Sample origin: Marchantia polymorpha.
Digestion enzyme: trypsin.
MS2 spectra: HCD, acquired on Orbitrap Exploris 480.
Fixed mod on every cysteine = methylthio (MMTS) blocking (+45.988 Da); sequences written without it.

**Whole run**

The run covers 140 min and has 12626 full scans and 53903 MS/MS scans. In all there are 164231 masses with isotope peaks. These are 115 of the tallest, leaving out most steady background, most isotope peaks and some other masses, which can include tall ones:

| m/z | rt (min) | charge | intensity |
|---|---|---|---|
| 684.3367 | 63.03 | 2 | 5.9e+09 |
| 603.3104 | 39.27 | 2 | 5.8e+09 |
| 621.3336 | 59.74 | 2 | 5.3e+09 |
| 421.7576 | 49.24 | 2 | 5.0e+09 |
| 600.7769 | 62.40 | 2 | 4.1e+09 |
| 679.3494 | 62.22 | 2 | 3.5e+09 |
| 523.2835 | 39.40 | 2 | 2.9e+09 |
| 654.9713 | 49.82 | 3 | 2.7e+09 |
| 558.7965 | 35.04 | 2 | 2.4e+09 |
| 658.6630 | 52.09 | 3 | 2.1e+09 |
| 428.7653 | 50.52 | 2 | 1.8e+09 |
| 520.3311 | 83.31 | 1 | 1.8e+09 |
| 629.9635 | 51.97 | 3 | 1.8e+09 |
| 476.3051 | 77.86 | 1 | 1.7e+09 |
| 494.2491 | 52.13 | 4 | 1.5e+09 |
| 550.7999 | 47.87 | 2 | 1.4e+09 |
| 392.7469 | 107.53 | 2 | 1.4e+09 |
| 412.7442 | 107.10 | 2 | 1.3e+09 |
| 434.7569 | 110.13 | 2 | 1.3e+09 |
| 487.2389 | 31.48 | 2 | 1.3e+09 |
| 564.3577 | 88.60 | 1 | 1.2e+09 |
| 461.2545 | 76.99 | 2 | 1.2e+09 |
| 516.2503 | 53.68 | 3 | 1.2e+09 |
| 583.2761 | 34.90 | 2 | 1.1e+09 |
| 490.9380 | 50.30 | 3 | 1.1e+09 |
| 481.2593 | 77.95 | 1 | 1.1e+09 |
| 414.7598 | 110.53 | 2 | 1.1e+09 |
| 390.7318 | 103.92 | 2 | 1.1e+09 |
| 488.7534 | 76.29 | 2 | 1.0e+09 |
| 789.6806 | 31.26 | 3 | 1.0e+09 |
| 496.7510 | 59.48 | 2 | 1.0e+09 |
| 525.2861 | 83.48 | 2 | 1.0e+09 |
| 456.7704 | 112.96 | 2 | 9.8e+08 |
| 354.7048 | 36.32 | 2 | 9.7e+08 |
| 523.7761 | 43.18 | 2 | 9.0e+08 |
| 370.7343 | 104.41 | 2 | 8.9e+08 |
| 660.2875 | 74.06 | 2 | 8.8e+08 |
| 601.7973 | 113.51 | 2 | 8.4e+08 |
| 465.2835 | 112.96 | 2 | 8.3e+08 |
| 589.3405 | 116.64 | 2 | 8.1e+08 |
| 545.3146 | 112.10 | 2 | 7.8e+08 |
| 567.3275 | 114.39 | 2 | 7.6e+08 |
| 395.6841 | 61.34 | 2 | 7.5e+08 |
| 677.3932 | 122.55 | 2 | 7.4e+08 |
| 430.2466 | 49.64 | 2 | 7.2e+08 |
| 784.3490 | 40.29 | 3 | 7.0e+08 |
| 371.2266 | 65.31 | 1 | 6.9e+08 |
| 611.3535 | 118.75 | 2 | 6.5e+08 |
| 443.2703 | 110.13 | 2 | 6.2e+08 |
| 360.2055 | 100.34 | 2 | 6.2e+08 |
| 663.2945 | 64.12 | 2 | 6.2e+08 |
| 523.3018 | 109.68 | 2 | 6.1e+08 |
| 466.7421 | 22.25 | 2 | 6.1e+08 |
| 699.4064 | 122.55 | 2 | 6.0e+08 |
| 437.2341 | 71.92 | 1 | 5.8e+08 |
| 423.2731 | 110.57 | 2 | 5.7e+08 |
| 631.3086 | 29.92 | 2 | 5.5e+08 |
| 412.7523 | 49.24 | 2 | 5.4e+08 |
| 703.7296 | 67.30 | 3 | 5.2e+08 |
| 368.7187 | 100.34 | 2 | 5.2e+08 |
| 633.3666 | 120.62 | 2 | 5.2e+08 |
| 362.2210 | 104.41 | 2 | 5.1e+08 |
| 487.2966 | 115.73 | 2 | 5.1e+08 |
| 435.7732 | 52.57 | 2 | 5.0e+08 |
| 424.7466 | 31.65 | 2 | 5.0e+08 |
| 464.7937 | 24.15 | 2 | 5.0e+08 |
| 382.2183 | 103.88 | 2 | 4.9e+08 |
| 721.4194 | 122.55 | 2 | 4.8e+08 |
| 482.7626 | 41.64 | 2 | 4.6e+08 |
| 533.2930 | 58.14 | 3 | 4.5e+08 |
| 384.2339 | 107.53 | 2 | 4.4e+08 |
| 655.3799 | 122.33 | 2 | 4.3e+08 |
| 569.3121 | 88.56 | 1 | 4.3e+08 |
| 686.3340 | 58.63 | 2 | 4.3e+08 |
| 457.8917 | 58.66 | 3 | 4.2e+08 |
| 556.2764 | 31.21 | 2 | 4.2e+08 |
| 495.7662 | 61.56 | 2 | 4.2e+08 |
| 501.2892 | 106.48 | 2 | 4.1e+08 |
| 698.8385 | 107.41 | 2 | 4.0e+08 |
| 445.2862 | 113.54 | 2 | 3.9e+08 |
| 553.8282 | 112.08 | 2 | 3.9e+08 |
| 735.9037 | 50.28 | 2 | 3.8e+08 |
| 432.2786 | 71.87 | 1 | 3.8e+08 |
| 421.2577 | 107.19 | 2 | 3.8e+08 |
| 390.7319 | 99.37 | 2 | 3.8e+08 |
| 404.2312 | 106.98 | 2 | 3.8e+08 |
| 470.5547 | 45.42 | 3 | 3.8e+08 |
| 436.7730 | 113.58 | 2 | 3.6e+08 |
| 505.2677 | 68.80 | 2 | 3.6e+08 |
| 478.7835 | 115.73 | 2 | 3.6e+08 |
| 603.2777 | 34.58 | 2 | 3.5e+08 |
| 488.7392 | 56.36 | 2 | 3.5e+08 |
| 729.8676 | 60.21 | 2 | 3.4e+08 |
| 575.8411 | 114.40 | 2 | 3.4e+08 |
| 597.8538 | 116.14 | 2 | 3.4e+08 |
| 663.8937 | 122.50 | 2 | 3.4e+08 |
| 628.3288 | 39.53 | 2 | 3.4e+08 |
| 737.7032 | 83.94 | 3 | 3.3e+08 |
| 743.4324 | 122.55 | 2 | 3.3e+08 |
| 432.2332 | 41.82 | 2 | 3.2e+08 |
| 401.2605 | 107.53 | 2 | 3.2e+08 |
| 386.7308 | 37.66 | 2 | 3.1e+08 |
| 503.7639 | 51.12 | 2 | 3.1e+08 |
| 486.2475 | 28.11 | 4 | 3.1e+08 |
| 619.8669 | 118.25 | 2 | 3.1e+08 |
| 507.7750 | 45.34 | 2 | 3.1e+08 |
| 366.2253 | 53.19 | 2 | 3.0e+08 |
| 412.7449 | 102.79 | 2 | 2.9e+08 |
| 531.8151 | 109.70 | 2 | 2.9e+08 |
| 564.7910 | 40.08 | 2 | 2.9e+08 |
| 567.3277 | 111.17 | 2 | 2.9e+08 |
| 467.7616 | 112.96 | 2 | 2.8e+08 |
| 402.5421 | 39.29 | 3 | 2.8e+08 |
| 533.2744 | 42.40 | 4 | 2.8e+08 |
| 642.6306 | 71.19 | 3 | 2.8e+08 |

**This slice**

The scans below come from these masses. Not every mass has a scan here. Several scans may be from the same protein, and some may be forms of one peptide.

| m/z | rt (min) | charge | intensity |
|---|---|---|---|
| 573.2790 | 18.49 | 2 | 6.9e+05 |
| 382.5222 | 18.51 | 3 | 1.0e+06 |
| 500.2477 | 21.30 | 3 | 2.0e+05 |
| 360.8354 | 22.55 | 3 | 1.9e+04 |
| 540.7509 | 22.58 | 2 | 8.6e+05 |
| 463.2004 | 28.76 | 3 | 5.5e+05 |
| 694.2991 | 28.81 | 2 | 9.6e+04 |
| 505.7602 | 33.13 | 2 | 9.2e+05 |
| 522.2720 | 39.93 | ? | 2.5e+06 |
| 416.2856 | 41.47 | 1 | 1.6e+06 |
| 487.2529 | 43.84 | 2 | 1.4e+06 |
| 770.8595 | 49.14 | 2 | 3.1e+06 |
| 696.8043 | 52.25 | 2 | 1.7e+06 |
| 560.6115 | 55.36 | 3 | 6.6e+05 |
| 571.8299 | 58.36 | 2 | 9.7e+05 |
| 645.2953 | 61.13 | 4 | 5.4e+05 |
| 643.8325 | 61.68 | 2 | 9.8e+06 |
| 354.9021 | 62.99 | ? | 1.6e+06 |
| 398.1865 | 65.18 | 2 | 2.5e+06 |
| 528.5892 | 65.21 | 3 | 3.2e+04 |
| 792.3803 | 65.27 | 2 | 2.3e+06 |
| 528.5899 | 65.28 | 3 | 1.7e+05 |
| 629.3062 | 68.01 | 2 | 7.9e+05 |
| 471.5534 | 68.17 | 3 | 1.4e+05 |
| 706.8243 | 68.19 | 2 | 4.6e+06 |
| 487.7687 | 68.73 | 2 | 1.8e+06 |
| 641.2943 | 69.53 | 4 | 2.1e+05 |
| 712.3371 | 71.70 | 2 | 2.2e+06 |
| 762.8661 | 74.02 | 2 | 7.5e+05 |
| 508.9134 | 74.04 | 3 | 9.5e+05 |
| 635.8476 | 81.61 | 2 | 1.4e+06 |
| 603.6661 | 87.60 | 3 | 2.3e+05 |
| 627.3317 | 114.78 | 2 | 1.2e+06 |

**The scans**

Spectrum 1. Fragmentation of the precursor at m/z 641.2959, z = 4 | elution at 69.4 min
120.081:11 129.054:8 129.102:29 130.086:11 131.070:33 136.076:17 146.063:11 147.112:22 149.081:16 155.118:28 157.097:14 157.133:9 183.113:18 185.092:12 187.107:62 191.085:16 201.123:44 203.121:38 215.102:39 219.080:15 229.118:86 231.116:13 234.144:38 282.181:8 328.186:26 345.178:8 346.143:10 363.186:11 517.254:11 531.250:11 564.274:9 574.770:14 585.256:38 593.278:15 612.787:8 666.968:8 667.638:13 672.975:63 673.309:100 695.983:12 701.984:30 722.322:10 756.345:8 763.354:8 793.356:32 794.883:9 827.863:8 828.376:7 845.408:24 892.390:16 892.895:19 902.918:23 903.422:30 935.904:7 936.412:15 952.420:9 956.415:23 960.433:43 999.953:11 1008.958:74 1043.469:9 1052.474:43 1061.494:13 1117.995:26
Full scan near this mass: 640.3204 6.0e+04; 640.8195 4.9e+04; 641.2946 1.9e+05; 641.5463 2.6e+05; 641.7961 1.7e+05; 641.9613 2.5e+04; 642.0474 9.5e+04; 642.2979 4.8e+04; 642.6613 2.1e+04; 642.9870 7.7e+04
Likeliest peptide: IDVMSPDDTLRPEHYAETEESK (prob. 99%)
Peaks accounted for:
m/z 147.112: y1
m/z 234.144: y2
m/z 363.186: y3
m/z 593.278: y5
m/z 722.322: y6
m/z 793.356: y7
m/z 956.415: y8
m/z 794.883: y13^2
m/z 845.408: y14^2
m/z 902.918: y15^2
m/z 960.433: y16^2
m/z 1008.958: y17^2
m/z 672.975: y17^3
m/z 1052.474: y18^2
m/z 701.984: y18^3
m/z 1117.995: y19^2
m/z 229.118: b2
m/z 328.186: b3
m/z 129.102: y1-H2O
m/z 130.086: y1-NH3
m/z 345.178: y3-H2O
m/z 999.953: y17-H2O^2
m/z 1043.469: y18-H2O^2
m/z 201.123: a2
m/z 157.097: int SP-CO
m/z 185.092: int SP
m/z 187.107: int DV-CO
m/z 191.085: int MS-CO
m/z 203.121: int VM-CO
m/z 215.102: int DV
m/z 219.080: int MS
m/z 231.116: int VM
m/z 346.143: int DVM
m/z 136.076: imm(Y)
m/z 673.309: y17^3 iso1
m/z 903.422: y15^2 iso1

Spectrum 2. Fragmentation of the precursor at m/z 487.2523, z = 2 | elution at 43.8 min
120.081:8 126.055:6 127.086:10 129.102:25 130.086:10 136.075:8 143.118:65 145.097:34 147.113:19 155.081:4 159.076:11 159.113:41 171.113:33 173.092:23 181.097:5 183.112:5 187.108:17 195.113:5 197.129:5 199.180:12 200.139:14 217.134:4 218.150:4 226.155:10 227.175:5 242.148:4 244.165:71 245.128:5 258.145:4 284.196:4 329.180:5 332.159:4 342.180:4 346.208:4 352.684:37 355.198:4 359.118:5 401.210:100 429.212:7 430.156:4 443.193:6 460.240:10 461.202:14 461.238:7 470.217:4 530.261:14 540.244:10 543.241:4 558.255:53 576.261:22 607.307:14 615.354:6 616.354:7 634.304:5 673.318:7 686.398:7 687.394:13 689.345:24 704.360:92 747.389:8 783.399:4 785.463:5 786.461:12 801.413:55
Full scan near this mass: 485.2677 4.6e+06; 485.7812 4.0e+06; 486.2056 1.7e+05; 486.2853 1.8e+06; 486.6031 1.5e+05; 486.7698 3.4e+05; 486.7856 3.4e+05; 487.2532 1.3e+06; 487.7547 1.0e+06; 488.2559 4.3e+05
Likeliest peptide: ATPPFSEPK (prob. 99%)
Peaks accounted for:
m/z 147.113: y1
m/z 244.165: y2
m/z 460.240: y4
m/z 607.307: y5
m/z 704.360: y6
m/z 352.684: y6^2
m/z 801.413: y7
m/z 401.210: y7^2
m/z 173.092: b2
m/z 129.102: y1-H2O
m/z 130.086: y1-NH3
m/z 226.155: y2-H2O
m/z 355.198: y3-H2O
m/z 783.399: y7-H2O
m/z 155.081: b2-H2O
m/z 145.097: a2
m/z 242.148: a3
m/z 195.113: int PP
m/z 217.134: int PF-CO
m/z 245.128: int PF
m/z 332.159: int PFS
m/z 342.180: int PPF
m/z 429.212: int PPFS
m/z 461.202: int PFSE
m/z 558.255: int PPFSE
m/z 120.081: imm(F)

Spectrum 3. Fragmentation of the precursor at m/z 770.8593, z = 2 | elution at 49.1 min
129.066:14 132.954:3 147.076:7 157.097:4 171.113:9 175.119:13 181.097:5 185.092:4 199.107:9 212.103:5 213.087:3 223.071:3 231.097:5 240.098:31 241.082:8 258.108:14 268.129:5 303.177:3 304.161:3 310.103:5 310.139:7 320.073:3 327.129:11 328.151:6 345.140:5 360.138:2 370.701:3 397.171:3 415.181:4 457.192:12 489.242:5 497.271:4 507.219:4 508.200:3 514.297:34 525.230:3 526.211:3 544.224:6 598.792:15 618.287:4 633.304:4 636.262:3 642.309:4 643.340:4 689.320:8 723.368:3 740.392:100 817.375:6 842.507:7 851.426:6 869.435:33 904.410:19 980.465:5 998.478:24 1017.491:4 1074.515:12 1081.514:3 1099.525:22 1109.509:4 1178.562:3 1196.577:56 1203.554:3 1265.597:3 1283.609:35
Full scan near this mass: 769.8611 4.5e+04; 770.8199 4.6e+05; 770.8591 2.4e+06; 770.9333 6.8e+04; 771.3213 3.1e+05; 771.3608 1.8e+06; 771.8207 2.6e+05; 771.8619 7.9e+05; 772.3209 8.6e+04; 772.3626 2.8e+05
Likeliest peptide: EQSPTEEPEPLER (prob. 99%)
Peaks accounted for:
m/z 175.119: y1
m/z 304.161: y2
m/z 514.297: y4
m/z 643.340: y5
m/z 740.392: y6
m/z 370.701: y6^2
m/z 869.435: y7
m/z 998.478: y8
m/z 1099.525: y9
m/z 1196.577: y10
m/z 598.792: y10^2
m/z 1283.609: y11
m/z 642.309: y11^2
m/z 258.108: b2
m/z 345.140: b3
m/z 497.271: y4-NH3
m/z 723.368: y6-NH3
m/z 851.426: y7-H2O
m/z 980.465: y8-H2O
m/z 1081.514: y9-H2O
m/z 1178.562: y10-H2O
m/z 1265.597: y11-H2O
m/z 633.304: y11-H2O^2
m/z 240.098: b2-H2O
m/z 241.082: b2-NH3
m/z 327.129: b3-H2O
m/z 525.230: b5-H2O
m/z 526.211: b5-NH3
m/z 157.097: int SP-CO
m/z 171.113: int PT-CO
m/z 181.097: int PT-H2O
m/z 185.092: int SP
m/z 199.107: int PT
m/z 213.087: int TE-H2O
m/z 231.097: int TE
m/z 310.139: int PTE-H2O
m/z 328.151: int PTE
m/z 360.138: int TEE
m/z 415.181: int SPTE
m/z 457.192: int PTEE
Apparently also in the isolation window: CSTEGLSQAEGEQR, 2+, precursor 770.82. Ions: y2 303.177, y4 489.242, y5 618.287, y6 689.320, y7 817.375, y8 904.410, y9 1017.491, y10 1074.515, y11 1203.554

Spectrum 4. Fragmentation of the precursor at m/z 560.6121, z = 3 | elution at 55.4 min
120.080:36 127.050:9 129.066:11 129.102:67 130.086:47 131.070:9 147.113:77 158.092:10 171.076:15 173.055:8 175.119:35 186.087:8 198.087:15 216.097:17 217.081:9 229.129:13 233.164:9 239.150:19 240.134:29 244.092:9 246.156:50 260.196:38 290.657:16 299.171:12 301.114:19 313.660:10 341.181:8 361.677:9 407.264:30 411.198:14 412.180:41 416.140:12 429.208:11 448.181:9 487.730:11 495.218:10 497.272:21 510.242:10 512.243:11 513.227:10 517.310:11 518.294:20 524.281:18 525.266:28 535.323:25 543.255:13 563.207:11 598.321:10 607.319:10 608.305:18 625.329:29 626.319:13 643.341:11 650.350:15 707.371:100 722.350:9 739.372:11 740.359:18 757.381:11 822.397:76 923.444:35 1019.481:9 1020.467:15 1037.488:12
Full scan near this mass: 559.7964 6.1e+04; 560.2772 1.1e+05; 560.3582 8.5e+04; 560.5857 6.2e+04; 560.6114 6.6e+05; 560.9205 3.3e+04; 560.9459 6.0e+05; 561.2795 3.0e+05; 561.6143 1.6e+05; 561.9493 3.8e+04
Likeliest peptide: QKGDLTNTN[+0.9840]GDQFLK (prob. 99%)
Peaks accounted for:
m/z 147.113: y1
m/z 260.196: y2
m/z 407.264: y3
m/z 535.323: y4
m/z 650.350: y5
m/z 707.371: y6
m/z 822.397: y7
m/z 923.444: y8
m/z 1037.488: y9
m/z 626.319: y11^2
m/z 429.208: b4
m/z 643.341: b6
m/z 757.381: b7
m/z 129.102: y1-H2O
m/z 130.086: y1-NH3
m/z 517.310: y4-H2O
m/z 518.294: y4-NH3
m/z 1019.481: y9-H2O
m/z 1020.467: y9-NH3
m/z 510.242: y9-H2O^2
m/z 239.150: b2-H2O
m/z 240.134: b2-NH3
m/z 120.080: b2-H2O^2
m/z 411.198: b4-H2O
m/z 412.180: b4-NH3
m/z 524.281: b5-H2O
m/z 525.266: b5-NH3
m/z 625.329: b6-H2O
m/z 313.660: b6-NH3^2
m/z 739.372: b7-H2O
m/z 740.359: b7-NH3
m/z 173.055: int GD
m/z 198.087: int TN-H2O
m/z 216.097: int TN
m/z 217.081: int TN[+0.9840]
m/z 244.092: int DQ
m/z 301.114: int GDQ
m/z 416.140: int N[+0.9840]GDQ
m/z 448.181: int GDQF

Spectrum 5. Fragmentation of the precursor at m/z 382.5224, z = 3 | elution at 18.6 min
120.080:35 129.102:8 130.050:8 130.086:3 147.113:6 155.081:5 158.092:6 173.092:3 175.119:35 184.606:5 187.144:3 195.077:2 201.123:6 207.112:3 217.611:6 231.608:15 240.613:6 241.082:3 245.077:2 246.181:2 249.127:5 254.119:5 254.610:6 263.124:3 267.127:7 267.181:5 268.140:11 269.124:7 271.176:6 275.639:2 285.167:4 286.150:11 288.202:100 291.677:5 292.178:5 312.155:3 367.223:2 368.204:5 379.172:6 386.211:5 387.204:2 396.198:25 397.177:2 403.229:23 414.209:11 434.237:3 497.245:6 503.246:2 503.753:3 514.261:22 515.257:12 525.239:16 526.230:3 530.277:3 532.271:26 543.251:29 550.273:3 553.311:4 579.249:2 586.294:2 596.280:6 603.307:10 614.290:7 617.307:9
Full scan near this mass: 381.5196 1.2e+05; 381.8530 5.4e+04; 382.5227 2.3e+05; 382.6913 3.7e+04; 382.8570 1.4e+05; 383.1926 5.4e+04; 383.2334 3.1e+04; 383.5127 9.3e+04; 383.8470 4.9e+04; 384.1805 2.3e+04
Likeliest peptide: ERQEAEDIR (prob. 99%)
Peaks accounted for:
m/z 175.119: y1
m/z 288.202: y2
m/z 403.229: y3
m/z 532.271: y4
m/z 603.307: y5
m/z 286.150: b2
m/z 414.209: b3
m/z 543.251: b4
m/z 614.290: b5
m/z 158.092: y1-NH3
m/z 271.176: y2-NH3
m/z 514.261: y4-H2O
m/z 268.140: b2-H2O
m/z 269.124: b2-NH3
m/z 396.198: b3-H2O
m/z 525.239: b4-H2O
m/z 526.230: b4-NH3
m/z 263.124: b4-H2O^2
m/z 596.280: b5-H2O
m/z 386.211: a3
m/z 515.257: a4
m/z 586.294: a5
m/z 245.077: int ED
m/z 285.167: int RQ

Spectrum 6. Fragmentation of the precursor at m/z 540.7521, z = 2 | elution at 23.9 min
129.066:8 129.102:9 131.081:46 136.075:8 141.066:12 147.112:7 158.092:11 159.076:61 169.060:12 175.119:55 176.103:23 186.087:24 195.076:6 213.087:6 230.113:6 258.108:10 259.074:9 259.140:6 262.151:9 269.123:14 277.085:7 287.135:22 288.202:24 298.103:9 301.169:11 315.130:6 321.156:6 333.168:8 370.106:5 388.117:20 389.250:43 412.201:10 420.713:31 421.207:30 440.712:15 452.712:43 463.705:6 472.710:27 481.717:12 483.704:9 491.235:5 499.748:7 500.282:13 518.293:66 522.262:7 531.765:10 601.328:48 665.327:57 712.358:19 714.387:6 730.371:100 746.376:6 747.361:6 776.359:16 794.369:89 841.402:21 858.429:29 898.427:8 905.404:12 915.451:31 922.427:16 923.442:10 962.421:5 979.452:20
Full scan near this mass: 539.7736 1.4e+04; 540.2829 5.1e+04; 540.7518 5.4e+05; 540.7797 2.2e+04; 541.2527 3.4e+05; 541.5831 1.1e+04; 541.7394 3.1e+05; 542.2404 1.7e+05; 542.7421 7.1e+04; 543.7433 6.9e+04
Likeliest peptide: TGQEM[+15.9949]ETLR (prob. 99%)
Peaks accounted for:
m/z 175.119: y1
m/z 288.202: y2
m/z 389.250: y3
m/z 518.293: y4
m/z 665.327: y5
m/z 333.168: y5^2
m/z 794.369: y6
m/z 922.427: y7
m/z 979.452: y8
m/z 159.076: b2
m/z 287.135: b3
m/z 158.092: y1-NH3
m/z 500.282: y4-H2O
m/z 601.328: y5-CH4SO
m/z 301.169: y5-CH4SO^2
m/z 730.371: y6-CH4SO
m/z 776.359: y6-H2O
m/z 858.429: y7-CH4SO
m/z 905.404: y7-NH3
m/z 452.712: y7-H2O^2
m/z 915.451: y8-CH4SO
m/z 962.421: y8-NH3
m/z 481.717: y8-NH3^2
m/z 141.066: b2-H2O
m/z 269.123: b3-H2O
m/z 131.081: a2
m/z 259.140: a3
m/z 186.087: int GQ
m/z 230.113: int QE-CO
m/z 258.108: int QE
m/z 259.074: int EM[+15.9949]-H2O
m/z 277.085: int EM[+15.9949]
m/z 315.130: int GQE

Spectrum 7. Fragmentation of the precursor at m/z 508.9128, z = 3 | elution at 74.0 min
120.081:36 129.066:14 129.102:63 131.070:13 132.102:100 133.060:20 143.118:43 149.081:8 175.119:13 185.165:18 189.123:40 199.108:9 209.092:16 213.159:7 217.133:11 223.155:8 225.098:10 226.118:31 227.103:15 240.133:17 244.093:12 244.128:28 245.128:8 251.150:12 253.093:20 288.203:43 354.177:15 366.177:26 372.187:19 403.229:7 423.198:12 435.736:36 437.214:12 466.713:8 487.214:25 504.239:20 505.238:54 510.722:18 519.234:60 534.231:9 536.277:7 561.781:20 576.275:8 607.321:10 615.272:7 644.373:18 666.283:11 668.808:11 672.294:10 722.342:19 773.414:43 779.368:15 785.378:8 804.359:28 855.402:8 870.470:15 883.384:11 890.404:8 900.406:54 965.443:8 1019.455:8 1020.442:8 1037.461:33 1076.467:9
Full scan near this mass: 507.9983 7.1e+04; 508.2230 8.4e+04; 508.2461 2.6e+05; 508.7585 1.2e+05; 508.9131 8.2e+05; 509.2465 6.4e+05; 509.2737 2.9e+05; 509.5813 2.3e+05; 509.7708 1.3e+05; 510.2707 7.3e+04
Likeliest peptide: DKQDQGLDHIADGL (prob. 99%)
Peaks accounted for:
m/z 132.102: y1
m/z 189.123: y2
m/z 244.128: b2
m/z 372.187: b3
m/z 487.214: b4
m/z 615.272: b5
m/z 672.294: b6
m/z 785.378: b7
m/z 900.406: b8
m/z 1037.461: b9
m/z 519.234: b9^2
m/z 668.808: b12^2
m/z 607.321: y6-H2O
m/z 722.342: y7-H2O
m/z 226.118: b2-H2O
m/z 227.103: b2-NH3
m/z 354.177: b3-H2O
m/z 883.384: b8-NH3
m/z 1019.455: b9-H2O
m/z 1020.442: b9-NH3
m/z 510.722: b9-NH3^2
m/z 223.155: int HI-CO
m/z 225.098: int DH-CO
m/z 244.093: int QD
m/z 251.150: int HI
m/z 253.093: int DH
m/z 366.177: int LDH
m/z 423.198: int GLDH
m/z 437.214: int DHIA

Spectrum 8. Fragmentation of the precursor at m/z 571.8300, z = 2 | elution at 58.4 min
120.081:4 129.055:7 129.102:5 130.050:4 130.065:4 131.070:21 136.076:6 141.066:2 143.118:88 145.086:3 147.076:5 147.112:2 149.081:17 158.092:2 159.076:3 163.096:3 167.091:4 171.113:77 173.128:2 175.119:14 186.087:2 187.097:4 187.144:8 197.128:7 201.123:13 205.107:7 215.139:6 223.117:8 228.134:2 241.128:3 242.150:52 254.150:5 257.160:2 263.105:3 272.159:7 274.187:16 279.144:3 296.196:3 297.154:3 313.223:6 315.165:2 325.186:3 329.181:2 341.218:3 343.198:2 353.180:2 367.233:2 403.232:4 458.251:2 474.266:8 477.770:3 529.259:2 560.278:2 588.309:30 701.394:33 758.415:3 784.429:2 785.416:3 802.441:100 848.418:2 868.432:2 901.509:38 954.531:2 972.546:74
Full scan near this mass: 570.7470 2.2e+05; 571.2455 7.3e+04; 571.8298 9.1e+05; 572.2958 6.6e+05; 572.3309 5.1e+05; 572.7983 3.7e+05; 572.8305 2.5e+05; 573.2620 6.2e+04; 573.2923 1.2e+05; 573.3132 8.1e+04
Likeliest peptide: AVAVTLNAEVR (prob. 99%)
Peaks accounted for:
m/z 175.119: y1
m/z 274.187: y2
m/z 403.232: y3
m/z 474.266: y4
m/z 588.309: y5
m/z 701.394: y6
m/z 802.441: y7
m/z 901.509: y8
m/z 972.546: y9
m/z 171.113: b2
m/z 242.150: b3
m/z 341.218: b4
m/z 158.092: y1-NH3
m/z 257.160: y2-NH3
m/z 784.429: y7-H2O
m/z 785.416: y7-NH3
m/z 954.531: y9-H2O
m/z 477.770: y9-H2O^2
m/z 143.118: a2
m/z 313.223: a4
m/z 173.128: int VT-CO
m/z 186.087: int NA
m/z 187.144: int TL-CO
m/z 197.128: int TL-H2O
m/z 201.123: int VT
m/z 215.139: int TL
m/z 228.134: int LN
m/z 254.150: int AVT-H2O
m/z 272.159: int AVT
m/z 329.181: int TLN

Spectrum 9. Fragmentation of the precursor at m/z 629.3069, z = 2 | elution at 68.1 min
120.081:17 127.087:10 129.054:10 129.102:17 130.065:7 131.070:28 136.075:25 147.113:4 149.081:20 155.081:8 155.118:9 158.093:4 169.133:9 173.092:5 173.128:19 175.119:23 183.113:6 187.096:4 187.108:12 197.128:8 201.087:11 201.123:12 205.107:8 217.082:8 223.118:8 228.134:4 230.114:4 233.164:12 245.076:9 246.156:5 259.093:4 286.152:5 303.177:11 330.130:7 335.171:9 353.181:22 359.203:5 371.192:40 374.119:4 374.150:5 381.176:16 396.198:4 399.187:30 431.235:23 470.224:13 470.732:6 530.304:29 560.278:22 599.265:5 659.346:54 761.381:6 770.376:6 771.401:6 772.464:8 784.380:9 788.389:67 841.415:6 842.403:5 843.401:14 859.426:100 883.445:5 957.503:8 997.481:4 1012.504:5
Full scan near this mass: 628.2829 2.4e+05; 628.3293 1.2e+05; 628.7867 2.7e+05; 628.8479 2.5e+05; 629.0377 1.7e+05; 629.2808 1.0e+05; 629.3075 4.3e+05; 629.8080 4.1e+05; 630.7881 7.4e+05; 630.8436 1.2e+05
Likeliest peptide: [-17.0265]-QSSIAEEVQQR (prob. 99%)
Peaks accounted for:
m/z 175.119: y1
m/z 303.177: y2
m/z 431.235: y3
m/z 530.304: y4
m/z 659.346: y5
m/z 788.389: y6
m/z 859.426: y7
m/z 399.187: b4
m/z 470.224: b5
m/z 599.265: b6
m/z 158.093: y1-NH3
m/z 286.152: y2-NH3
m/z 770.376: y6-H2O
m/z 841.415: y7-H2O
m/z 842.403: y7-NH3
m/z 381.176: b4-H2O
m/z 371.192: a4
m/z 173.092: int AE-CO
m/z 173.128: int SI-CO
m/z 183.113: int SI-H2O
m/z 201.087: int AE
m/z 201.123: int SI
m/z 228.134: int VQ
m/z 259.093: int EE
m/z 330.130: int AEE

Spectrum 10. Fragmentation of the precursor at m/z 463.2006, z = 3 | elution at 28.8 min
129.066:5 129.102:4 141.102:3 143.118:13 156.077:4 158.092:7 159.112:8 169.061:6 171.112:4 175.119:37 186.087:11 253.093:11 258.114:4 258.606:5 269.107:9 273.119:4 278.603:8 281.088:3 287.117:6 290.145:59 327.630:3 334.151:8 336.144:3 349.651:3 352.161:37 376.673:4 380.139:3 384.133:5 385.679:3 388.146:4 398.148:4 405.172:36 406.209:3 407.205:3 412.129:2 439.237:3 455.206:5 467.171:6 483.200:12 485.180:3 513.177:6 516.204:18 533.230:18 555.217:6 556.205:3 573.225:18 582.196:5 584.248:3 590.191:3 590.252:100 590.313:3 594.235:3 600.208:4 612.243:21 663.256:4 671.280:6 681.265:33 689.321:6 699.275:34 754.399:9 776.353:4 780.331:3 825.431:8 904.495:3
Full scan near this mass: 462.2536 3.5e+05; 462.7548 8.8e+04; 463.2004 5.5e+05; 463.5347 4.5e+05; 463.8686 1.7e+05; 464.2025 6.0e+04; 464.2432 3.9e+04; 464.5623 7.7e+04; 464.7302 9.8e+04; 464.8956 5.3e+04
Likeliest peptide: VDHMESVGQDDR (prob. 99%)
Peaks accounted for:
m/z 175.119: y1
m/z 290.145: y2
m/z 405.172: y3
m/z 533.230: y4
m/z 590.252: y5
m/z 689.321: y6
m/z 776.353: y7
m/z 352.161: b3
m/z 483.200: b4
m/z 612.243: b5
m/z 699.275: b6
m/z 158.092: y1-NH3
m/z 273.119: y2-NH3
m/z 388.146: y3-NH3
m/z 516.204: y4-NH3
m/z 258.114: y4-H2O^2
m/z 258.606: y4-NH3^2
m/z 573.225: y5-NH3
m/z 287.117: y5-NH3^2
m/z 334.151: b3-H2O
m/z 594.235: b5-H2O
m/z 681.265: b6-H2O
m/z 780.331: b7-H2O
m/z 455.206: a4
m/z 584.248: a5
m/z 671.280: a6
m/z 186.087: int GQ
m/z 253.093: int DH
m/z 269.107: int HM
m/z 380.139: int HME-H2O
m/z 384.133: int DHM
m/z 398.148: int HME
m/z 485.180: int HMES
m/z 513.177: int DHME

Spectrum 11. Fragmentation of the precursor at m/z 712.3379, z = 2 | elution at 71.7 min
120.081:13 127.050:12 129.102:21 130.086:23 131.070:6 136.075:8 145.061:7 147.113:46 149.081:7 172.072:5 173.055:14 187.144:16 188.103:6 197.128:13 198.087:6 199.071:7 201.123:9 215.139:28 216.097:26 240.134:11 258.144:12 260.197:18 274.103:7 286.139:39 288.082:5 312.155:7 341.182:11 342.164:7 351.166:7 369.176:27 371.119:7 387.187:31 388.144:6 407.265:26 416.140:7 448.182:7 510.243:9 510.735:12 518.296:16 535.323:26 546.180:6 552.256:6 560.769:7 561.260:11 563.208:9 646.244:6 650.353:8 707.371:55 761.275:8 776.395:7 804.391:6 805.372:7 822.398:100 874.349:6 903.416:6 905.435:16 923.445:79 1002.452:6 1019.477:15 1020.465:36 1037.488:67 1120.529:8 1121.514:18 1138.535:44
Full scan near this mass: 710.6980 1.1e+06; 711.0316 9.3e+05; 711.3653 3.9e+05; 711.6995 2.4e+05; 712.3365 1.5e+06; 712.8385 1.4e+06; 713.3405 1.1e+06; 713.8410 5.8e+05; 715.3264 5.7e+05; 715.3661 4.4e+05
Against scan 4, this peptide measures about 256.15 Da lighter. The peaks in common include that scan's y2, y3, y4, y5, y6, y7, y8 and y9. Shifted by that mass: that scan's b4 to 173.055 (b2 here), b6 to 387.187 (b4 here).
Likeliest peptide: GDLTNTN[+0.9840]GDQFLK (prob. 99%)
Peaks accounted for:
m/z 147.113: y1
m/z 260.197: y2
m/z 407.265: y3
m/z 535.323: y4
m/z 650.353: y5
m/z 707.371: y6
m/z 822.398: y7
m/z 923.445: y8
m/z 1037.488: y9
m/z 1138.535: y10
m/z 173.055: b2
m/z 286.139: b3
m/z 387.187: b4
m/z 129.102: y1-H2O
m/z 130.086: y1-NH3
m/z 518.296: y4-NH3
m/z 804.391: y7-H2O
m/z 805.372: y7-NH3
m/z 905.435: y8-H2O
m/z 1019.477: y9-H2O
m/z 1020.465: y9-NH3
m/z 510.243: y9-H2O^2
m/z 510.735: y9-NH3^2
m/z 1120.529: y10-H2O
m/z 1121.514: y10-NH3
m/z 560.769: y10-H2O^2
m/z 561.260: y10-NH3^2
m/z 369.176: b4-H2O
m/z 145.061: a2
m/z 258.144: a3
m/z 187.144: int LT-CO
m/z 188.103: int TN-CO
m/z 197.128: int LT-H2O
m/z 198.087: int TN-H2O
m/z 215.139: int LT
m/z 216.097: int TN
m/z 274.103: int TN[+0.9840]G
m/z 288.082: int N[+0.9840]GD
m/z 388.144: int NTN[+0.9840]G
m/z 416.140: int N[+0.9840]GDQ
m/z 448.182: int GDQF
m/z 120.081: imm(F)

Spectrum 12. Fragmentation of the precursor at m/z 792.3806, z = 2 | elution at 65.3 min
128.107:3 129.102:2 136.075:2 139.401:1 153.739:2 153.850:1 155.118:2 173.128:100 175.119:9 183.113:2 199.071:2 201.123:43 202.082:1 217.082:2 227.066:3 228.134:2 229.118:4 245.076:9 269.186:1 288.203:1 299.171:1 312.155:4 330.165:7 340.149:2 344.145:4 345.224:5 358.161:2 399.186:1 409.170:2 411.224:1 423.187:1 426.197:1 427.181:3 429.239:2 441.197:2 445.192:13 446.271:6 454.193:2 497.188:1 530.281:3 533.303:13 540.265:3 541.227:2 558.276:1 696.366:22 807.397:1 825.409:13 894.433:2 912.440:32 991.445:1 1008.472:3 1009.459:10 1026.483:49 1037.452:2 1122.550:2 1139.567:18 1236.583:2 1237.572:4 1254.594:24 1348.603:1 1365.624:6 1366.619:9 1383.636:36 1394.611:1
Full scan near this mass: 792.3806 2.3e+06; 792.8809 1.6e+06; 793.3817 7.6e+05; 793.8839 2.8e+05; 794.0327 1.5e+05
Likeliest peptide: TVEDLNSEYSTGIR (prob. 99%)
Peaks accounted for:
m/z 175.119: y1
m/z 288.203: y2
m/z 345.224: y3
m/z 446.271: y4
m/z 533.303: y5
m/z 696.366: y6
m/z 825.409: y7
m/z 912.440: y8
m/z 1026.483: y9
m/z 1139.567: y10
m/z 1254.594: y11
m/z 1383.636: y12
m/z 201.123: b2
m/z 330.165: b3
m/z 445.192: b4
m/z 558.276: b5
m/z 807.397: y7-H2O
m/z 894.433: y8-H2O
m/z 1008.472: y9-H2O
m/z 1009.459: y9-NH3
m/z 1122.550: y10-NH3
m/z 1236.583: y11-H2O
m/z 1237.572: y11-NH3
m/z 1365.624: y12-H2O
m/z 1366.619: y12-NH3
m/z 183.113: b2-H2O
m/z 312.155: b3-H2O
m/z 427.181: b4-H2O
m/z 540.265: b5-H2O
m/z 173.128: a2
m/z 530.281: a5
m/z 199.071: int SE-H2O
m/z 202.082: int NS
m/z 217.082: int SE
m/z 227.066: int ED-H2O
m/z 228.134: int LN
m/z 229.118: int VE
m/z 245.076: int ED
m/z 340.149: int EDL-H2O
m/z 344.145: int VED
m/z 358.161: int EDL
m/z 409.170: int YSTG
m/z 136.075: imm(Y)

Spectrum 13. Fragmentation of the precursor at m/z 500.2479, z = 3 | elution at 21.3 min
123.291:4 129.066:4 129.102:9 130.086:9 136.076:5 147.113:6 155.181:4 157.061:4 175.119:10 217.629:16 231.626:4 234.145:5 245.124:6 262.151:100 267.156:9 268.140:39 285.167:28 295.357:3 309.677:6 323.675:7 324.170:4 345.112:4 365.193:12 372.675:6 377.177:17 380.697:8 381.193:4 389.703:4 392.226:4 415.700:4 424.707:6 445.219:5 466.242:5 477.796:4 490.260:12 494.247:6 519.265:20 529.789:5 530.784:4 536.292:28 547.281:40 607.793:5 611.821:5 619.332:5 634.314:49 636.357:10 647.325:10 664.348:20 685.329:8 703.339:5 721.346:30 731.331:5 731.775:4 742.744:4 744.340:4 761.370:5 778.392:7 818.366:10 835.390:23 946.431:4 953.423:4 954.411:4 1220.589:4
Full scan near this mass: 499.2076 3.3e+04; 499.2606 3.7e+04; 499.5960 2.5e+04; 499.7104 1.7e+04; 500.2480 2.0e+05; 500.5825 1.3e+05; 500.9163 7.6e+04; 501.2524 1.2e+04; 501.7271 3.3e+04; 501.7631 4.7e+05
Likeliest peptide: QRPPGQNSSGLDSR (prob. 99%)
Peaks accounted for:
m/z 175.119: y1
m/z 262.151: y2
m/z 377.177: y3
m/z 490.260: y4
m/z 547.281: y5
m/z 634.314: y6
m/z 721.346: y7
m/z 835.390: y8
m/z 607.793: y12^2
m/z 285.167: b2
m/z 536.292: b5
m/z 664.348: b6
m/z 778.392: b7
m/z 389.703: b7^2
m/z 245.124: y2-NH3
m/z 703.339: y7-H2O
m/z 818.366: y8-NH3
m/z 267.156: b2-H2O
m/z 268.140: b2-NH3
m/z 365.193: b3-NH3
m/z 231.626: b4-NH3^2
m/z 519.265: b5-NH3
m/z 647.325: b6-NH3
m/z 323.675: b6-H2O^2
m/z 324.170: b6-NH3^2
m/z 761.370: b7-NH3
m/z 380.697: b7-H2O^2
m/z 424.707: b8-NH3^2
m/z 636.357: a6
m/z 494.247: prec-H2O^3

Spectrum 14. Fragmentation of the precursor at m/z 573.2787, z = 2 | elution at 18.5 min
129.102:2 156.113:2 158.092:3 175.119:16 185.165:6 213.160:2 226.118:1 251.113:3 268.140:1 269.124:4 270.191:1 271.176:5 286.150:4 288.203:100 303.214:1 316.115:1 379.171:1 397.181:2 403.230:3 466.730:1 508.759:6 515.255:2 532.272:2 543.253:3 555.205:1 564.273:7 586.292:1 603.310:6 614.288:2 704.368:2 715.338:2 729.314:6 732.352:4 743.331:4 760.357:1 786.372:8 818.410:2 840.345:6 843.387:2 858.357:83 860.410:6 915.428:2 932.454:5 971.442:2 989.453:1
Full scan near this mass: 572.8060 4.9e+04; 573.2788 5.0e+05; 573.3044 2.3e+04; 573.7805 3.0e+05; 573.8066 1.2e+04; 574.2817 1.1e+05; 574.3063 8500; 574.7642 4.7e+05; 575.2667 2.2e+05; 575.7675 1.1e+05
Same neutral mass as scan 5, at another charge and at about the same time. The peaks in common include that scan's b2, b4, b5, y1, y2, y3, y4 and y5.
Likeliest peptide: ERQEAEDIR (prob. 99%)
Peaks accounted for:
m/z 175.119: y1
m/z 288.203: y2
m/z 403.230: y3
m/z 532.272: y4
m/z 603.310: y5
m/z 732.352: y6
m/z 860.410: y7
m/z 508.759: y8^2
m/z 286.150: b2
m/z 543.253: b4
m/z 614.288: b5
m/z 743.331: b6
m/z 858.357: b7
m/z 971.442: b8
m/z 158.092: y1-NH3
m/z 270.191: y2-H2O
m/z 271.176: y2-NH3
m/z 843.387: y7-NH3
m/z 268.140: b2-H2O
m/z 269.124: b2-NH3
m/z 397.181: b3-NH3
m/z 840.345: b7-H2O
m/z 515.255: a4
m/z 586.292: a5
m/z 715.338: a6
m/z 564.273: prec-H2O^2
m/z 316.115: int AED

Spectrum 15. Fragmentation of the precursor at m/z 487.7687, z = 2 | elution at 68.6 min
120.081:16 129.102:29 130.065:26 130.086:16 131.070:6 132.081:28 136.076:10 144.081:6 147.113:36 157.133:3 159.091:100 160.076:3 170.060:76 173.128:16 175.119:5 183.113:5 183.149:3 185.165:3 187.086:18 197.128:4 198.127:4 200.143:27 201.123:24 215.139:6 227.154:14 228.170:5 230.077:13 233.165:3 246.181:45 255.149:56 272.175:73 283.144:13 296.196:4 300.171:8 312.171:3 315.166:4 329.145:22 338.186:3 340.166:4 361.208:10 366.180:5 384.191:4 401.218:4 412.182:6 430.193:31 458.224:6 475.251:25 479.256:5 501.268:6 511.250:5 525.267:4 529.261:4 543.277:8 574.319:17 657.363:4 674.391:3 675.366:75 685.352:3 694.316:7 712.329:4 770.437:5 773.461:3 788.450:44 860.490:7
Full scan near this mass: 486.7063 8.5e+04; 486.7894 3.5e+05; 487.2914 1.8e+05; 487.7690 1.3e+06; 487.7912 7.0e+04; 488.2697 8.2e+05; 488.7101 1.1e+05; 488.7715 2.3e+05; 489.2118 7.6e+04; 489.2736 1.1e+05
Likeliest peptide: WLTVNDVK (prob. 99%)
Peaks accounted for:
m/z 147.113: y1
m/z 246.181: y2
m/z 361.208: y3
m/z 475.251: y4
m/z 574.319: y5
m/z 675.366: y6
m/z 338.186: y6^2
m/z 788.450: y7
m/z 300.171: b2
m/z 401.218: b3
m/z 129.102: y1-H2O
m/z 130.086: y1-NH3
m/z 228.170: y2-H2O
m/z 458.224: y4-NH3
m/z 770.437: y7-H2O
m/z 712.329: b6-NH3
m/z 272.175: a2
m/z 479.256: prec-NH3^2
m/z 173.128: int TV-CO
m/z 183.113: int TV-H2O
m/z 197.128: int LT-H2O
m/z 201.123: int TV
m/z 215.139: int LT
m/z 230.077: int ND
m/z 315.166: int TVN
m/z 329.145: int VND
m/z 430.193: int TVND
m/z 159.091: imm(W)

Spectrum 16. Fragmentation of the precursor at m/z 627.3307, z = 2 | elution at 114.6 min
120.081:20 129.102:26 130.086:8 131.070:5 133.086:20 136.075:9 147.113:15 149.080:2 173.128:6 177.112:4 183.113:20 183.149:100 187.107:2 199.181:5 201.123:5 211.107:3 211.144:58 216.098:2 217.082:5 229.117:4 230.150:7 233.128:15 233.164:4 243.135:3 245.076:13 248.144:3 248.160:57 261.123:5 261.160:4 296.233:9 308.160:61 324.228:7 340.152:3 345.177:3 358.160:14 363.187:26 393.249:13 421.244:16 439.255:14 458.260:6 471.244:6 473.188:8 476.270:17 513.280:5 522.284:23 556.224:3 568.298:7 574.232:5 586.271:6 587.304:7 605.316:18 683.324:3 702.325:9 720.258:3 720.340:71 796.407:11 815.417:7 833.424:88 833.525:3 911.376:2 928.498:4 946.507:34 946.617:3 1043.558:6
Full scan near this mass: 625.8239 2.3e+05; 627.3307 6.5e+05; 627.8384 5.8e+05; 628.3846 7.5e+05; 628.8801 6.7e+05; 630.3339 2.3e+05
Likeliest peptide: [-17.0265]-QVPLIDEIDTK (prob. 99%)
Peaks accounted for:
m/z 147.113: y1
m/z 248.160: y2
m/z 363.187: y3
m/z 476.270: y4
m/z 605.316: y5
m/z 720.340: y6
m/z 833.424: y7
m/z 946.507: y8
m/z 1043.558: y9
m/z 522.284: y9^2
m/z 211.107: b2
m/z 308.160: b3
m/z 421.244: b4
m/z 129.102: y1-H2O
m/z 130.086: y1-NH3
m/z 230.150: y2-H2O
m/z 345.177: y3-H2O
m/z 458.260: y4-H2O
m/z 587.304: y5-H2O
m/z 702.325: y6-H2O
m/z 815.417: y7-H2O
m/z 928.498: y8-H2O
m/z 513.280: y9-H2O^2
m/z 183.113: a2
m/z 393.249: a4
m/z 183.149: int PL-CO
m/z 201.123: int ID-CO
m/z 211.144: int PL
m/z 217.082: int DT
m/z 229.117: int ID
m/z 243.135: int EI
m/z 245.076: int DE
m/z 324.228: int PLI
m/z 340.152: int IDE-H2O
m/z 358.160: int IDE
m/z 439.255: int PLID
m/z 471.244: int LIDE
m/z 473.188: int DEID
m/z 568.298: int PLIDE

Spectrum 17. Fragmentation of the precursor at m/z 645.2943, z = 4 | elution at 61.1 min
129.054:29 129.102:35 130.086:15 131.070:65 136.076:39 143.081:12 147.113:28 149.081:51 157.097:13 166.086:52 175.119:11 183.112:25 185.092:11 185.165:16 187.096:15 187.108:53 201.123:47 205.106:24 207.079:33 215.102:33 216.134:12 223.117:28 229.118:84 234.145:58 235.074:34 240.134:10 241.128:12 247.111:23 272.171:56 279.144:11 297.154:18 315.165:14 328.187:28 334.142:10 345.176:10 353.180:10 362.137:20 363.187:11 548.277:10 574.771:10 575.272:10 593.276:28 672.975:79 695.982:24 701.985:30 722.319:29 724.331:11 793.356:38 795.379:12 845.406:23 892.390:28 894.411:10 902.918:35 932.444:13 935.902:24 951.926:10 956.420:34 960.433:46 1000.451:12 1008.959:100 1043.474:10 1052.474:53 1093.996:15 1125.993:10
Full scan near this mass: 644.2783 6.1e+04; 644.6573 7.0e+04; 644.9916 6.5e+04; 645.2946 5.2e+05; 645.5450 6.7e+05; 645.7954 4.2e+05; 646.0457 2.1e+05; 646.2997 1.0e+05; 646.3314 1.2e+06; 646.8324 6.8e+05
Relative to scan 1, the neutral mass is about 15.99 Da heavier. Recurring here: that scan's y8, y14^2, y15^2, y16^2, y17^2, y17^3, y18^2 and y18^3. Moved by the same mass, divided by the ion's charge: scan 1's y19^2 to 1125.993.
Likeliest peptide: IDVM[+15.9949]SPDDTLRPEHYAETEESK (prob. 99%)
Peaks accounted for:
m/z 147.113: y1
m/z 234.145: y2
m/z 363.187: y3
m/z 593.276: y5
m/z 722.319: y6
m/z 793.356: y7
m/z 956.420: y8
m/z 845.406: y14^2
m/z 902.918: y15^2
m/z 960.433: y16^2
m/z 1008.959: y17^2
m/z 672.975: y17^3
m/z 1052.474: y18^2
m/z 701.985: y18^3
m/z 1125.993: y19^2
m/z 229.118: b2
m/z 328.187: b3
m/z 129.102: y1-H2O
m/z 130.086: y1-NH3
m/z 216.134: y2-H2O
m/z 345.176: y3-H2O
m/z 894.411: y15-NH3^2
m/z 951.926: y16-NH3^2
m/z 1000.451: y17-NH3^2
m/z 1043.474: y18-H2O^2
m/z 1093.996: y19-CH4SO^2
m/z 201.123: a2
m/z 157.097: int SP-CO
m/z 185.092: int SP
m/z 187.108: int DV-CO
m/z 207.079: int M[+15.9949]S-CO
m/z 215.102: int DV
m/z 235.074: int M[+15.9949]S
m/z 247.111: int VM[+15.9949]
m/z 334.142: int VM[+15.9949]S
m/z 362.137: int DVM[+15.9949]
m/z 136.076: imm(Y)

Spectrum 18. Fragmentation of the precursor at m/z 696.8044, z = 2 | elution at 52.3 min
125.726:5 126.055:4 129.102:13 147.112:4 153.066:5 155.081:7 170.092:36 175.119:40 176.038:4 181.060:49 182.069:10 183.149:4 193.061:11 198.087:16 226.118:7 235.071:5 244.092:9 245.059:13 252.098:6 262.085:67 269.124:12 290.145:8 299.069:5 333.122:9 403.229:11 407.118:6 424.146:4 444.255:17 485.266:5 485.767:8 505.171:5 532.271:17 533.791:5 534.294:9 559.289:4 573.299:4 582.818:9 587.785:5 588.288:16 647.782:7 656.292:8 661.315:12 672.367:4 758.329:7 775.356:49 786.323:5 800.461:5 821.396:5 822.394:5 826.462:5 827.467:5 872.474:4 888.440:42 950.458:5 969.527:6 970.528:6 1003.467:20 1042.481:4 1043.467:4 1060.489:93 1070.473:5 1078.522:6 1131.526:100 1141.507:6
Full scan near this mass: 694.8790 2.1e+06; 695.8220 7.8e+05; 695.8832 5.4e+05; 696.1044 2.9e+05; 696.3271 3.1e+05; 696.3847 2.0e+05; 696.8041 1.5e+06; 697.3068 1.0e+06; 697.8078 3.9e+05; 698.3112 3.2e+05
Likeliest peptide: NM[+15.9949]AGDINEELDR (prob. 99%)
Peaks accounted for:
m/z 175.119: y1
m/z 290.145: y2
m/z 403.229: y3
m/z 532.271: y4
m/z 661.315: y5
m/z 775.356: y6
m/z 888.440: y7
m/z 1003.467: y8
m/z 1060.489: y9
m/z 1131.526: y10
m/z 262.085: b2
m/z 333.122: b3
m/z 505.171: b5
m/z 758.329: y6-NH3
m/z 1042.481: y9-H2O
m/z 1043.467: y9-NH3
m/z 198.087: b2-CH4SO
m/z 245.059: b2-NH3
m/z 269.124: b3-CH4SO
m/z 244.092: int NE

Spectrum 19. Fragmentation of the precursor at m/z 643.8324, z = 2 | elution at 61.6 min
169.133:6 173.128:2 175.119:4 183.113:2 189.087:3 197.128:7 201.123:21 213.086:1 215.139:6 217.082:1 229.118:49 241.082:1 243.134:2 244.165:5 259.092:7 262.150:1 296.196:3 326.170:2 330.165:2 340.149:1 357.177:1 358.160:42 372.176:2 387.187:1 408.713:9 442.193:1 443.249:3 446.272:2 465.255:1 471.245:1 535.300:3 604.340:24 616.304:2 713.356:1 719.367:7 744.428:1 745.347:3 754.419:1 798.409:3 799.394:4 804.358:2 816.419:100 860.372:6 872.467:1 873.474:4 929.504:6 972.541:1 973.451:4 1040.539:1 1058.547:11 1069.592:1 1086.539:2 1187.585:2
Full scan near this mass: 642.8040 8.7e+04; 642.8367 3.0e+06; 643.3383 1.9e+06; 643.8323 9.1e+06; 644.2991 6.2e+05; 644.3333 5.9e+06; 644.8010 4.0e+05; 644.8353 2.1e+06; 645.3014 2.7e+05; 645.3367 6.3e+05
Likeliest peptide: VEEIPDGTALSR (prob. 99%)
Peaks accounted for:
m/z 175.119: y1
m/z 262.150: y2
m/z 446.272: y4
m/z 604.340: y6
m/z 719.367: y7
m/z 816.419: y8
m/z 408.713: y8^2
m/z 929.504: y9
m/z 465.255: y9^2
m/z 1058.547: y10
m/z 1187.585: y11
m/z 229.118: b2
m/z 358.160: b3
m/z 471.245: b4
m/z 798.409: y8-H2O
m/z 799.394: y8-NH3
m/z 1040.539: y10-H2O
m/z 340.149: b3-H2O
m/z 201.123: a2
m/z 330.165: a3
m/z 443.249: a4
m/z 213.086: int PD
m/z 215.139: int EI-CO
m/z 241.082: int EE-H2O
m/z 243.134: int EI
m/z 259.092: int EE
m/z 326.170: int IPD
m/z 372.176: int EEI
m/z 442.193: int PDGTA

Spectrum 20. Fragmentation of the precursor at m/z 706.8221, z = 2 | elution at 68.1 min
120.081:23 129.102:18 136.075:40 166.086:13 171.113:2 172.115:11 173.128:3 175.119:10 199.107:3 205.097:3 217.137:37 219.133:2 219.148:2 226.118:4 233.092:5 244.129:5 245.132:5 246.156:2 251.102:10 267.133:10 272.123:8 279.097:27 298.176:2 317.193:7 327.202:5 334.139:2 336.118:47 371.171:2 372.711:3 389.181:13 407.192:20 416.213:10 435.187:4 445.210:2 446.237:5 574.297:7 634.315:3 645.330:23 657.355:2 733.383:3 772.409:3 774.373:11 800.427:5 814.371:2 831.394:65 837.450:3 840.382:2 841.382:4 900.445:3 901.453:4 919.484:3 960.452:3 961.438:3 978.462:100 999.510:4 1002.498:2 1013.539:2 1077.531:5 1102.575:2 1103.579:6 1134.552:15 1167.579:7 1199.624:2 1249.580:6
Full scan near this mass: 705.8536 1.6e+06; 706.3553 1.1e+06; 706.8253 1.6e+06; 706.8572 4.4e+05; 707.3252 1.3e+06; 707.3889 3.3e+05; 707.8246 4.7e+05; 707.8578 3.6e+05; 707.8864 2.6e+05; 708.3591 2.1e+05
Likeliest peptide: YDGVFGEAQEAAR (prob. 99%)
Peaks accounted for:
m/z 175.119: y1
m/z 246.156: y2
m/z 317.193: y3
m/z 446.237: y4
m/z 574.297: y5
m/z 645.330: y6
m/z 774.373: y7
m/z 831.394: y8
m/z 978.462: y9
m/z 1077.531: y10
m/z 1134.552: y11
m/z 1249.580: y12
m/z 279.097: b2
m/z 336.118: b3
m/z 435.187: b4
m/z 814.371: y8-NH3
m/z 407.192: y8-H2O^2
m/z 960.452: y9-H2O
m/z 961.438: y9-NH3
m/z 251.102: a2
m/z 205.097: int FG
m/z 272.123: int DGV
m/z 334.139: int FGE
m/z 120.081: imm(F)
m/z 136.075: imm(Y)

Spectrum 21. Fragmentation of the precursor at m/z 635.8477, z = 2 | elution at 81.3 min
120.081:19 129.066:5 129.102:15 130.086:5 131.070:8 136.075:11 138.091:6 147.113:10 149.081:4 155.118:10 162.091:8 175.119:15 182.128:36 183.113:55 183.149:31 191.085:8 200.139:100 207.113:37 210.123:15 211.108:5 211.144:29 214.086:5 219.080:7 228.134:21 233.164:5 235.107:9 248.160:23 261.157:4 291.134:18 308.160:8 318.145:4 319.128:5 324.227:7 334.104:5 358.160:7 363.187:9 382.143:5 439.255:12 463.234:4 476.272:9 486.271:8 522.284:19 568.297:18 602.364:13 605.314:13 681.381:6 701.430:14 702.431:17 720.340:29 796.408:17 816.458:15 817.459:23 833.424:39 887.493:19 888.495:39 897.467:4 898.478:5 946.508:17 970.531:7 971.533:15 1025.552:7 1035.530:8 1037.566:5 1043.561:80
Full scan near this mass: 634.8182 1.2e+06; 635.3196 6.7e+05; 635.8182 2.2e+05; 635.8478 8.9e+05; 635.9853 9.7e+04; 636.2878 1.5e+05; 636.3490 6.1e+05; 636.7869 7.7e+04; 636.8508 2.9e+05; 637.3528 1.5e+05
Against scan 16, this peptide measures about 17.03 Da heavier. The peaks in common include that scan's y3, y4, y5, y6, y7, y8, y9 and y9^2. Shifted by that mass: that scan's b2 to 228.134.
Likeliest peptide: QVPLIDEIDTK (prob. 99%)
Peaks accounted for:
m/z 147.113: y1
m/z 248.160: y2
m/z 363.187: y3
m/z 476.272: y4
m/z 605.314: y5
m/z 720.340: y6
m/z 833.424: y7
m/z 946.508: y8
m/z 1043.561: y9
m/z 522.284: y9^2
m/z 228.134: b2
m/z 129.102: y1-H2O
m/z 130.086: y1-NH3
m/z 1025.552: y9-H2O
m/z 210.123: b2-H2O
m/z 211.108: b2-NH3
m/z 308.160: b3-NH3
m/z 200.139: a2
m/z 324.227: int PLI
m/z 358.160: int IDE
m/z 439.255: int PLID
m/z 568.297: int PLIDE
m/z 681.381: int PLIDEI

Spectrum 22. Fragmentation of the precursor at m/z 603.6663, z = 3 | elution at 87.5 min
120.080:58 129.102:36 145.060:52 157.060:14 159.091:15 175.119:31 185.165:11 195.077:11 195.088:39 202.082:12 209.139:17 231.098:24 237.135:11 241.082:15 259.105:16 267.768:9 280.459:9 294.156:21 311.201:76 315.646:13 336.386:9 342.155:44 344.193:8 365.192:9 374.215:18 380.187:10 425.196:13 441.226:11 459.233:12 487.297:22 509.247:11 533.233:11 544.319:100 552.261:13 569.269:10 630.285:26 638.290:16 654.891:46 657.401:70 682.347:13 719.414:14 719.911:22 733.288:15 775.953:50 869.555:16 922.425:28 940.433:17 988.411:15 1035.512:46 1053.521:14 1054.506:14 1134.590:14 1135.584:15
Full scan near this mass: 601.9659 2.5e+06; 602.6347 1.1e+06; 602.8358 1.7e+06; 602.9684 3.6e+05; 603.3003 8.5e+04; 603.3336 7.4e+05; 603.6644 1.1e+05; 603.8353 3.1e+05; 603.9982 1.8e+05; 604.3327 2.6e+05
Likeliest peptide: EELEARPDLVLGLAQR (prob. 99%)
Peaks accounted for:
m/z 175.119: y1
m/z 374.215: y3
m/z 487.297: y4
m/z 544.319: y5
m/z 657.401: y6
m/z 869.555: y8
m/z 654.891: y12^2
m/z 719.414: y13^2
m/z 775.953: y14^2
m/z 940.433: b8
m/z 1053.521: b9
m/z 241.082: b2-H2O
m/z 922.425: b8-H2O
m/z 1035.512: b9-H2O
m/z 231.098: a2
m/z 719.911: y13^2 iso1

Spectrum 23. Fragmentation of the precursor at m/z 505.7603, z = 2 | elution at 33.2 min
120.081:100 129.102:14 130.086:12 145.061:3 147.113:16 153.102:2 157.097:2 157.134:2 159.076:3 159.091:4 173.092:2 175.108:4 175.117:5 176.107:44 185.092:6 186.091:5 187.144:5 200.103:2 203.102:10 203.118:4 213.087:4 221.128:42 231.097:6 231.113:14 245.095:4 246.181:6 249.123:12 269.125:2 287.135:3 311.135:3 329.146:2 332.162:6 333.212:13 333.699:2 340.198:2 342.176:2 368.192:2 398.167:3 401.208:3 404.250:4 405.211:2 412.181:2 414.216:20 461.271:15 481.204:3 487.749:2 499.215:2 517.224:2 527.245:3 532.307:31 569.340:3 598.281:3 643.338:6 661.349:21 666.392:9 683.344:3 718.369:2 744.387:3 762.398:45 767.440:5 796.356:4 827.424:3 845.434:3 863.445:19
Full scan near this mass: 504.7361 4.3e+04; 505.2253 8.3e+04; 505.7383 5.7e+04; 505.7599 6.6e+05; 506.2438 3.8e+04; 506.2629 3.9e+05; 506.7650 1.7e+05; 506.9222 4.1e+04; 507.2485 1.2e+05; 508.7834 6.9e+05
Likeliest peptide: FTTEAGASVK (prob. 99%)
Peaks accounted for:
m/z 147.113: y1
m/z 246.181: y2
m/z 333.212: y3
m/z 404.250: y4
m/z 461.271: y5
m/z 532.307: y6
m/z 661.349: y7
m/z 762.398: y8
m/z 863.445: y9
m/z 249.123: b2
m/z 129.102: y1-H2O
m/z 130.086: y1-NH3
m/z 643.338: y7-H2O
m/z 744.387: y8-H2O
m/z 845.434: y9-H2O
m/z 231.113: b2-H2O
m/z 332.162: b3-H2O
m/z 221.128: a2
m/z 159.076: int AS
m/z 175.108: int TT-CO
m/z 185.092: int TT-H2O
m/z 200.103: int AGA
m/z 203.102: int TT
m/z 213.087: int TE-H2O
m/z 231.097: int TE
m/z 287.135: int AGAS
m/z 329.146: int EAGA
m/z 120.081: imm(F)

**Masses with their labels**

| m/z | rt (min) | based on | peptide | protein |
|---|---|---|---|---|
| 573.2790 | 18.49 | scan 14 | ERQEAEDIR | J domain-containing protein (A0A176WQV3) |
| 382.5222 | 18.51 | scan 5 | ERQEAEDIR | J domain-containing protein (A0A176WQV3) |
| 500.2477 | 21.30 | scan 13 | QRPPGQNSSGLDSR | Uncharacterized protein (A0A176WR11) |
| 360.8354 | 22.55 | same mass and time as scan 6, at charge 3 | TGQEM[+15.9949]ETLR | Uncharacterized protein (A0A176WR11) |
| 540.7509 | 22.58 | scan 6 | TGQEM[+15.9949]ETLR | Uncharacterized protein (A0A176WR11) |
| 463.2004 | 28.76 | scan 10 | VDHMESVGQDDR | J domain-containing protein (A0A176WQV3) |
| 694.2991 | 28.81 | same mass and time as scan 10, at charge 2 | VDHMESVGQDDR | J domain-containing protein (A0A176WQV3) |
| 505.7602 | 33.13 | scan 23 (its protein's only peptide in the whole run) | FTTEAGASVK | Actin-related protein 4 (A0A2R6WRM8) (rests on one peptide) |
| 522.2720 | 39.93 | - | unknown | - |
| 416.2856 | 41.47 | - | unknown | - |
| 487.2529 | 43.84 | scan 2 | ATPPFSEPK | J domain-containing protein (A0A176WQV3) |
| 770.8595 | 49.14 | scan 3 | EQSPTEEPEPLER | J domain-containing protein (A0A176WQV3) |
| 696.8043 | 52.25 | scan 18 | NM[+15.9949]AGDINEELDR | t-SNARE coiled-coil homology domain-containing protein (A0A176W4U5) |
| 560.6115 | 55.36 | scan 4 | QKGDLTNTN[+0.9840]GDQFLK | t-SNARE coiled-coil homology domain-containing protein (A0A176W4U5) |
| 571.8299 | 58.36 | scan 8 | AVAVTLNAEVR | t-SNARE coiled-coil homology domain-containing protein (A0A176W4U5) |
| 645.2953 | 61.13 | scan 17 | IDVM[+15.9949]SPDDTLRPEHYAETEESK | t-SNARE coiled-coil homology domain-containing protein (A0A176W4U5) |
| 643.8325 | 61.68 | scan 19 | VEEIPDGTALSR | t-SNARE coiled-coil homology domain-containing protein (A0A176W4U5) |
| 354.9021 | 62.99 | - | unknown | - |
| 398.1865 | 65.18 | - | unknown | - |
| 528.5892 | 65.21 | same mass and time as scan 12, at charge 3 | TVEDLNSEYSTGIR | J domain-containing protein (A0A176WQV3) |
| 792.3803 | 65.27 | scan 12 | TVEDLNSEYSTGIR | J domain-containing protein (A0A176WQV3) |
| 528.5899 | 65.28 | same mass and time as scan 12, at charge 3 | TVEDLNSEYSTGIR | J domain-containing protein (A0A176WQV3) |
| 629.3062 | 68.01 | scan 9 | [-17.0265]-QSSIAEEVQQR | Uncharacterized protein (A0A176WR11) |
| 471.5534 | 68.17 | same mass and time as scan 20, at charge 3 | YDGVFGEAQEAAR | J domain-containing protein (A0A176WQV3) |
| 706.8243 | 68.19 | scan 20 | YDGVFGEAQEAAR | J domain-containing protein (A0A176WQV3) |
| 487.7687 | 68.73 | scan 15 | WLTVNDVK | J domain-containing protein (A0A176WQV3) |
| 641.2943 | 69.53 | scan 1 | IDVMSPDDTLRPEHYAETEESK | t-SNARE coiled-coil homology domain-containing protein (A0A176W4U5) |
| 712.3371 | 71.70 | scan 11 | GDLTNTN[+0.9840]GDQFLK | t-SNARE coiled-coil homology domain-containing protein (A0A176W4U5) |
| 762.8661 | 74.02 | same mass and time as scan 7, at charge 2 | DKQDQGLDHIADGL | t-SNARE coiled-coil homology domain-containing protein (A0A176W4U5) |
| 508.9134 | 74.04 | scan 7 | DKQDQGLDHIADGL | t-SNARE coiled-coil homology domain-containing protein (A0A176W4U5) |
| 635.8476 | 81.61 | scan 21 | QVPLIDEIDTK | t-SNARE coiled-coil homology domain-containing protein (A0A176W4U5) |
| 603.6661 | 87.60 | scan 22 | EELEARPDLVLGLAQR | t-SNARE coiled-coil homology domain-containing protein (A0A176W4U5) |
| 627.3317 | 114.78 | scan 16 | [-17.0265]-QVPLIDEIDTK | t-SNARE coiled-coil homology domain-containing protein (A0A176W4U5) |

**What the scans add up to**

- Scans 1, 4, 7, 8, 11, 16, 17, 18, 19, 21 and 22: 9 peptides of t-SNARE coiled-coil homology domain-containing protein (AXG93_3137s1130, A0A176W4U5). These scans cover residues 25-39, 65-75, 102-129, 146-167, 178-191 and 196-218 of its 407 residues.
- Scans 2, 3, 5, 10, 12, 14, 15 and 20: 7 peptides of J domain-containing protein (AXG93_2189s1230, A0A176WQV3). These scans cover residues 142-154, 317-343, 419-426, 457-468, 539-547 and 753-761 of its 949 residues.
- Scans 6, 9 and 13: 3 peptides of Uncharacterized protein (AXG93_104s1000, A0A176WR11). These scans cover residues 184-192 and 292-316 of its 362 residues.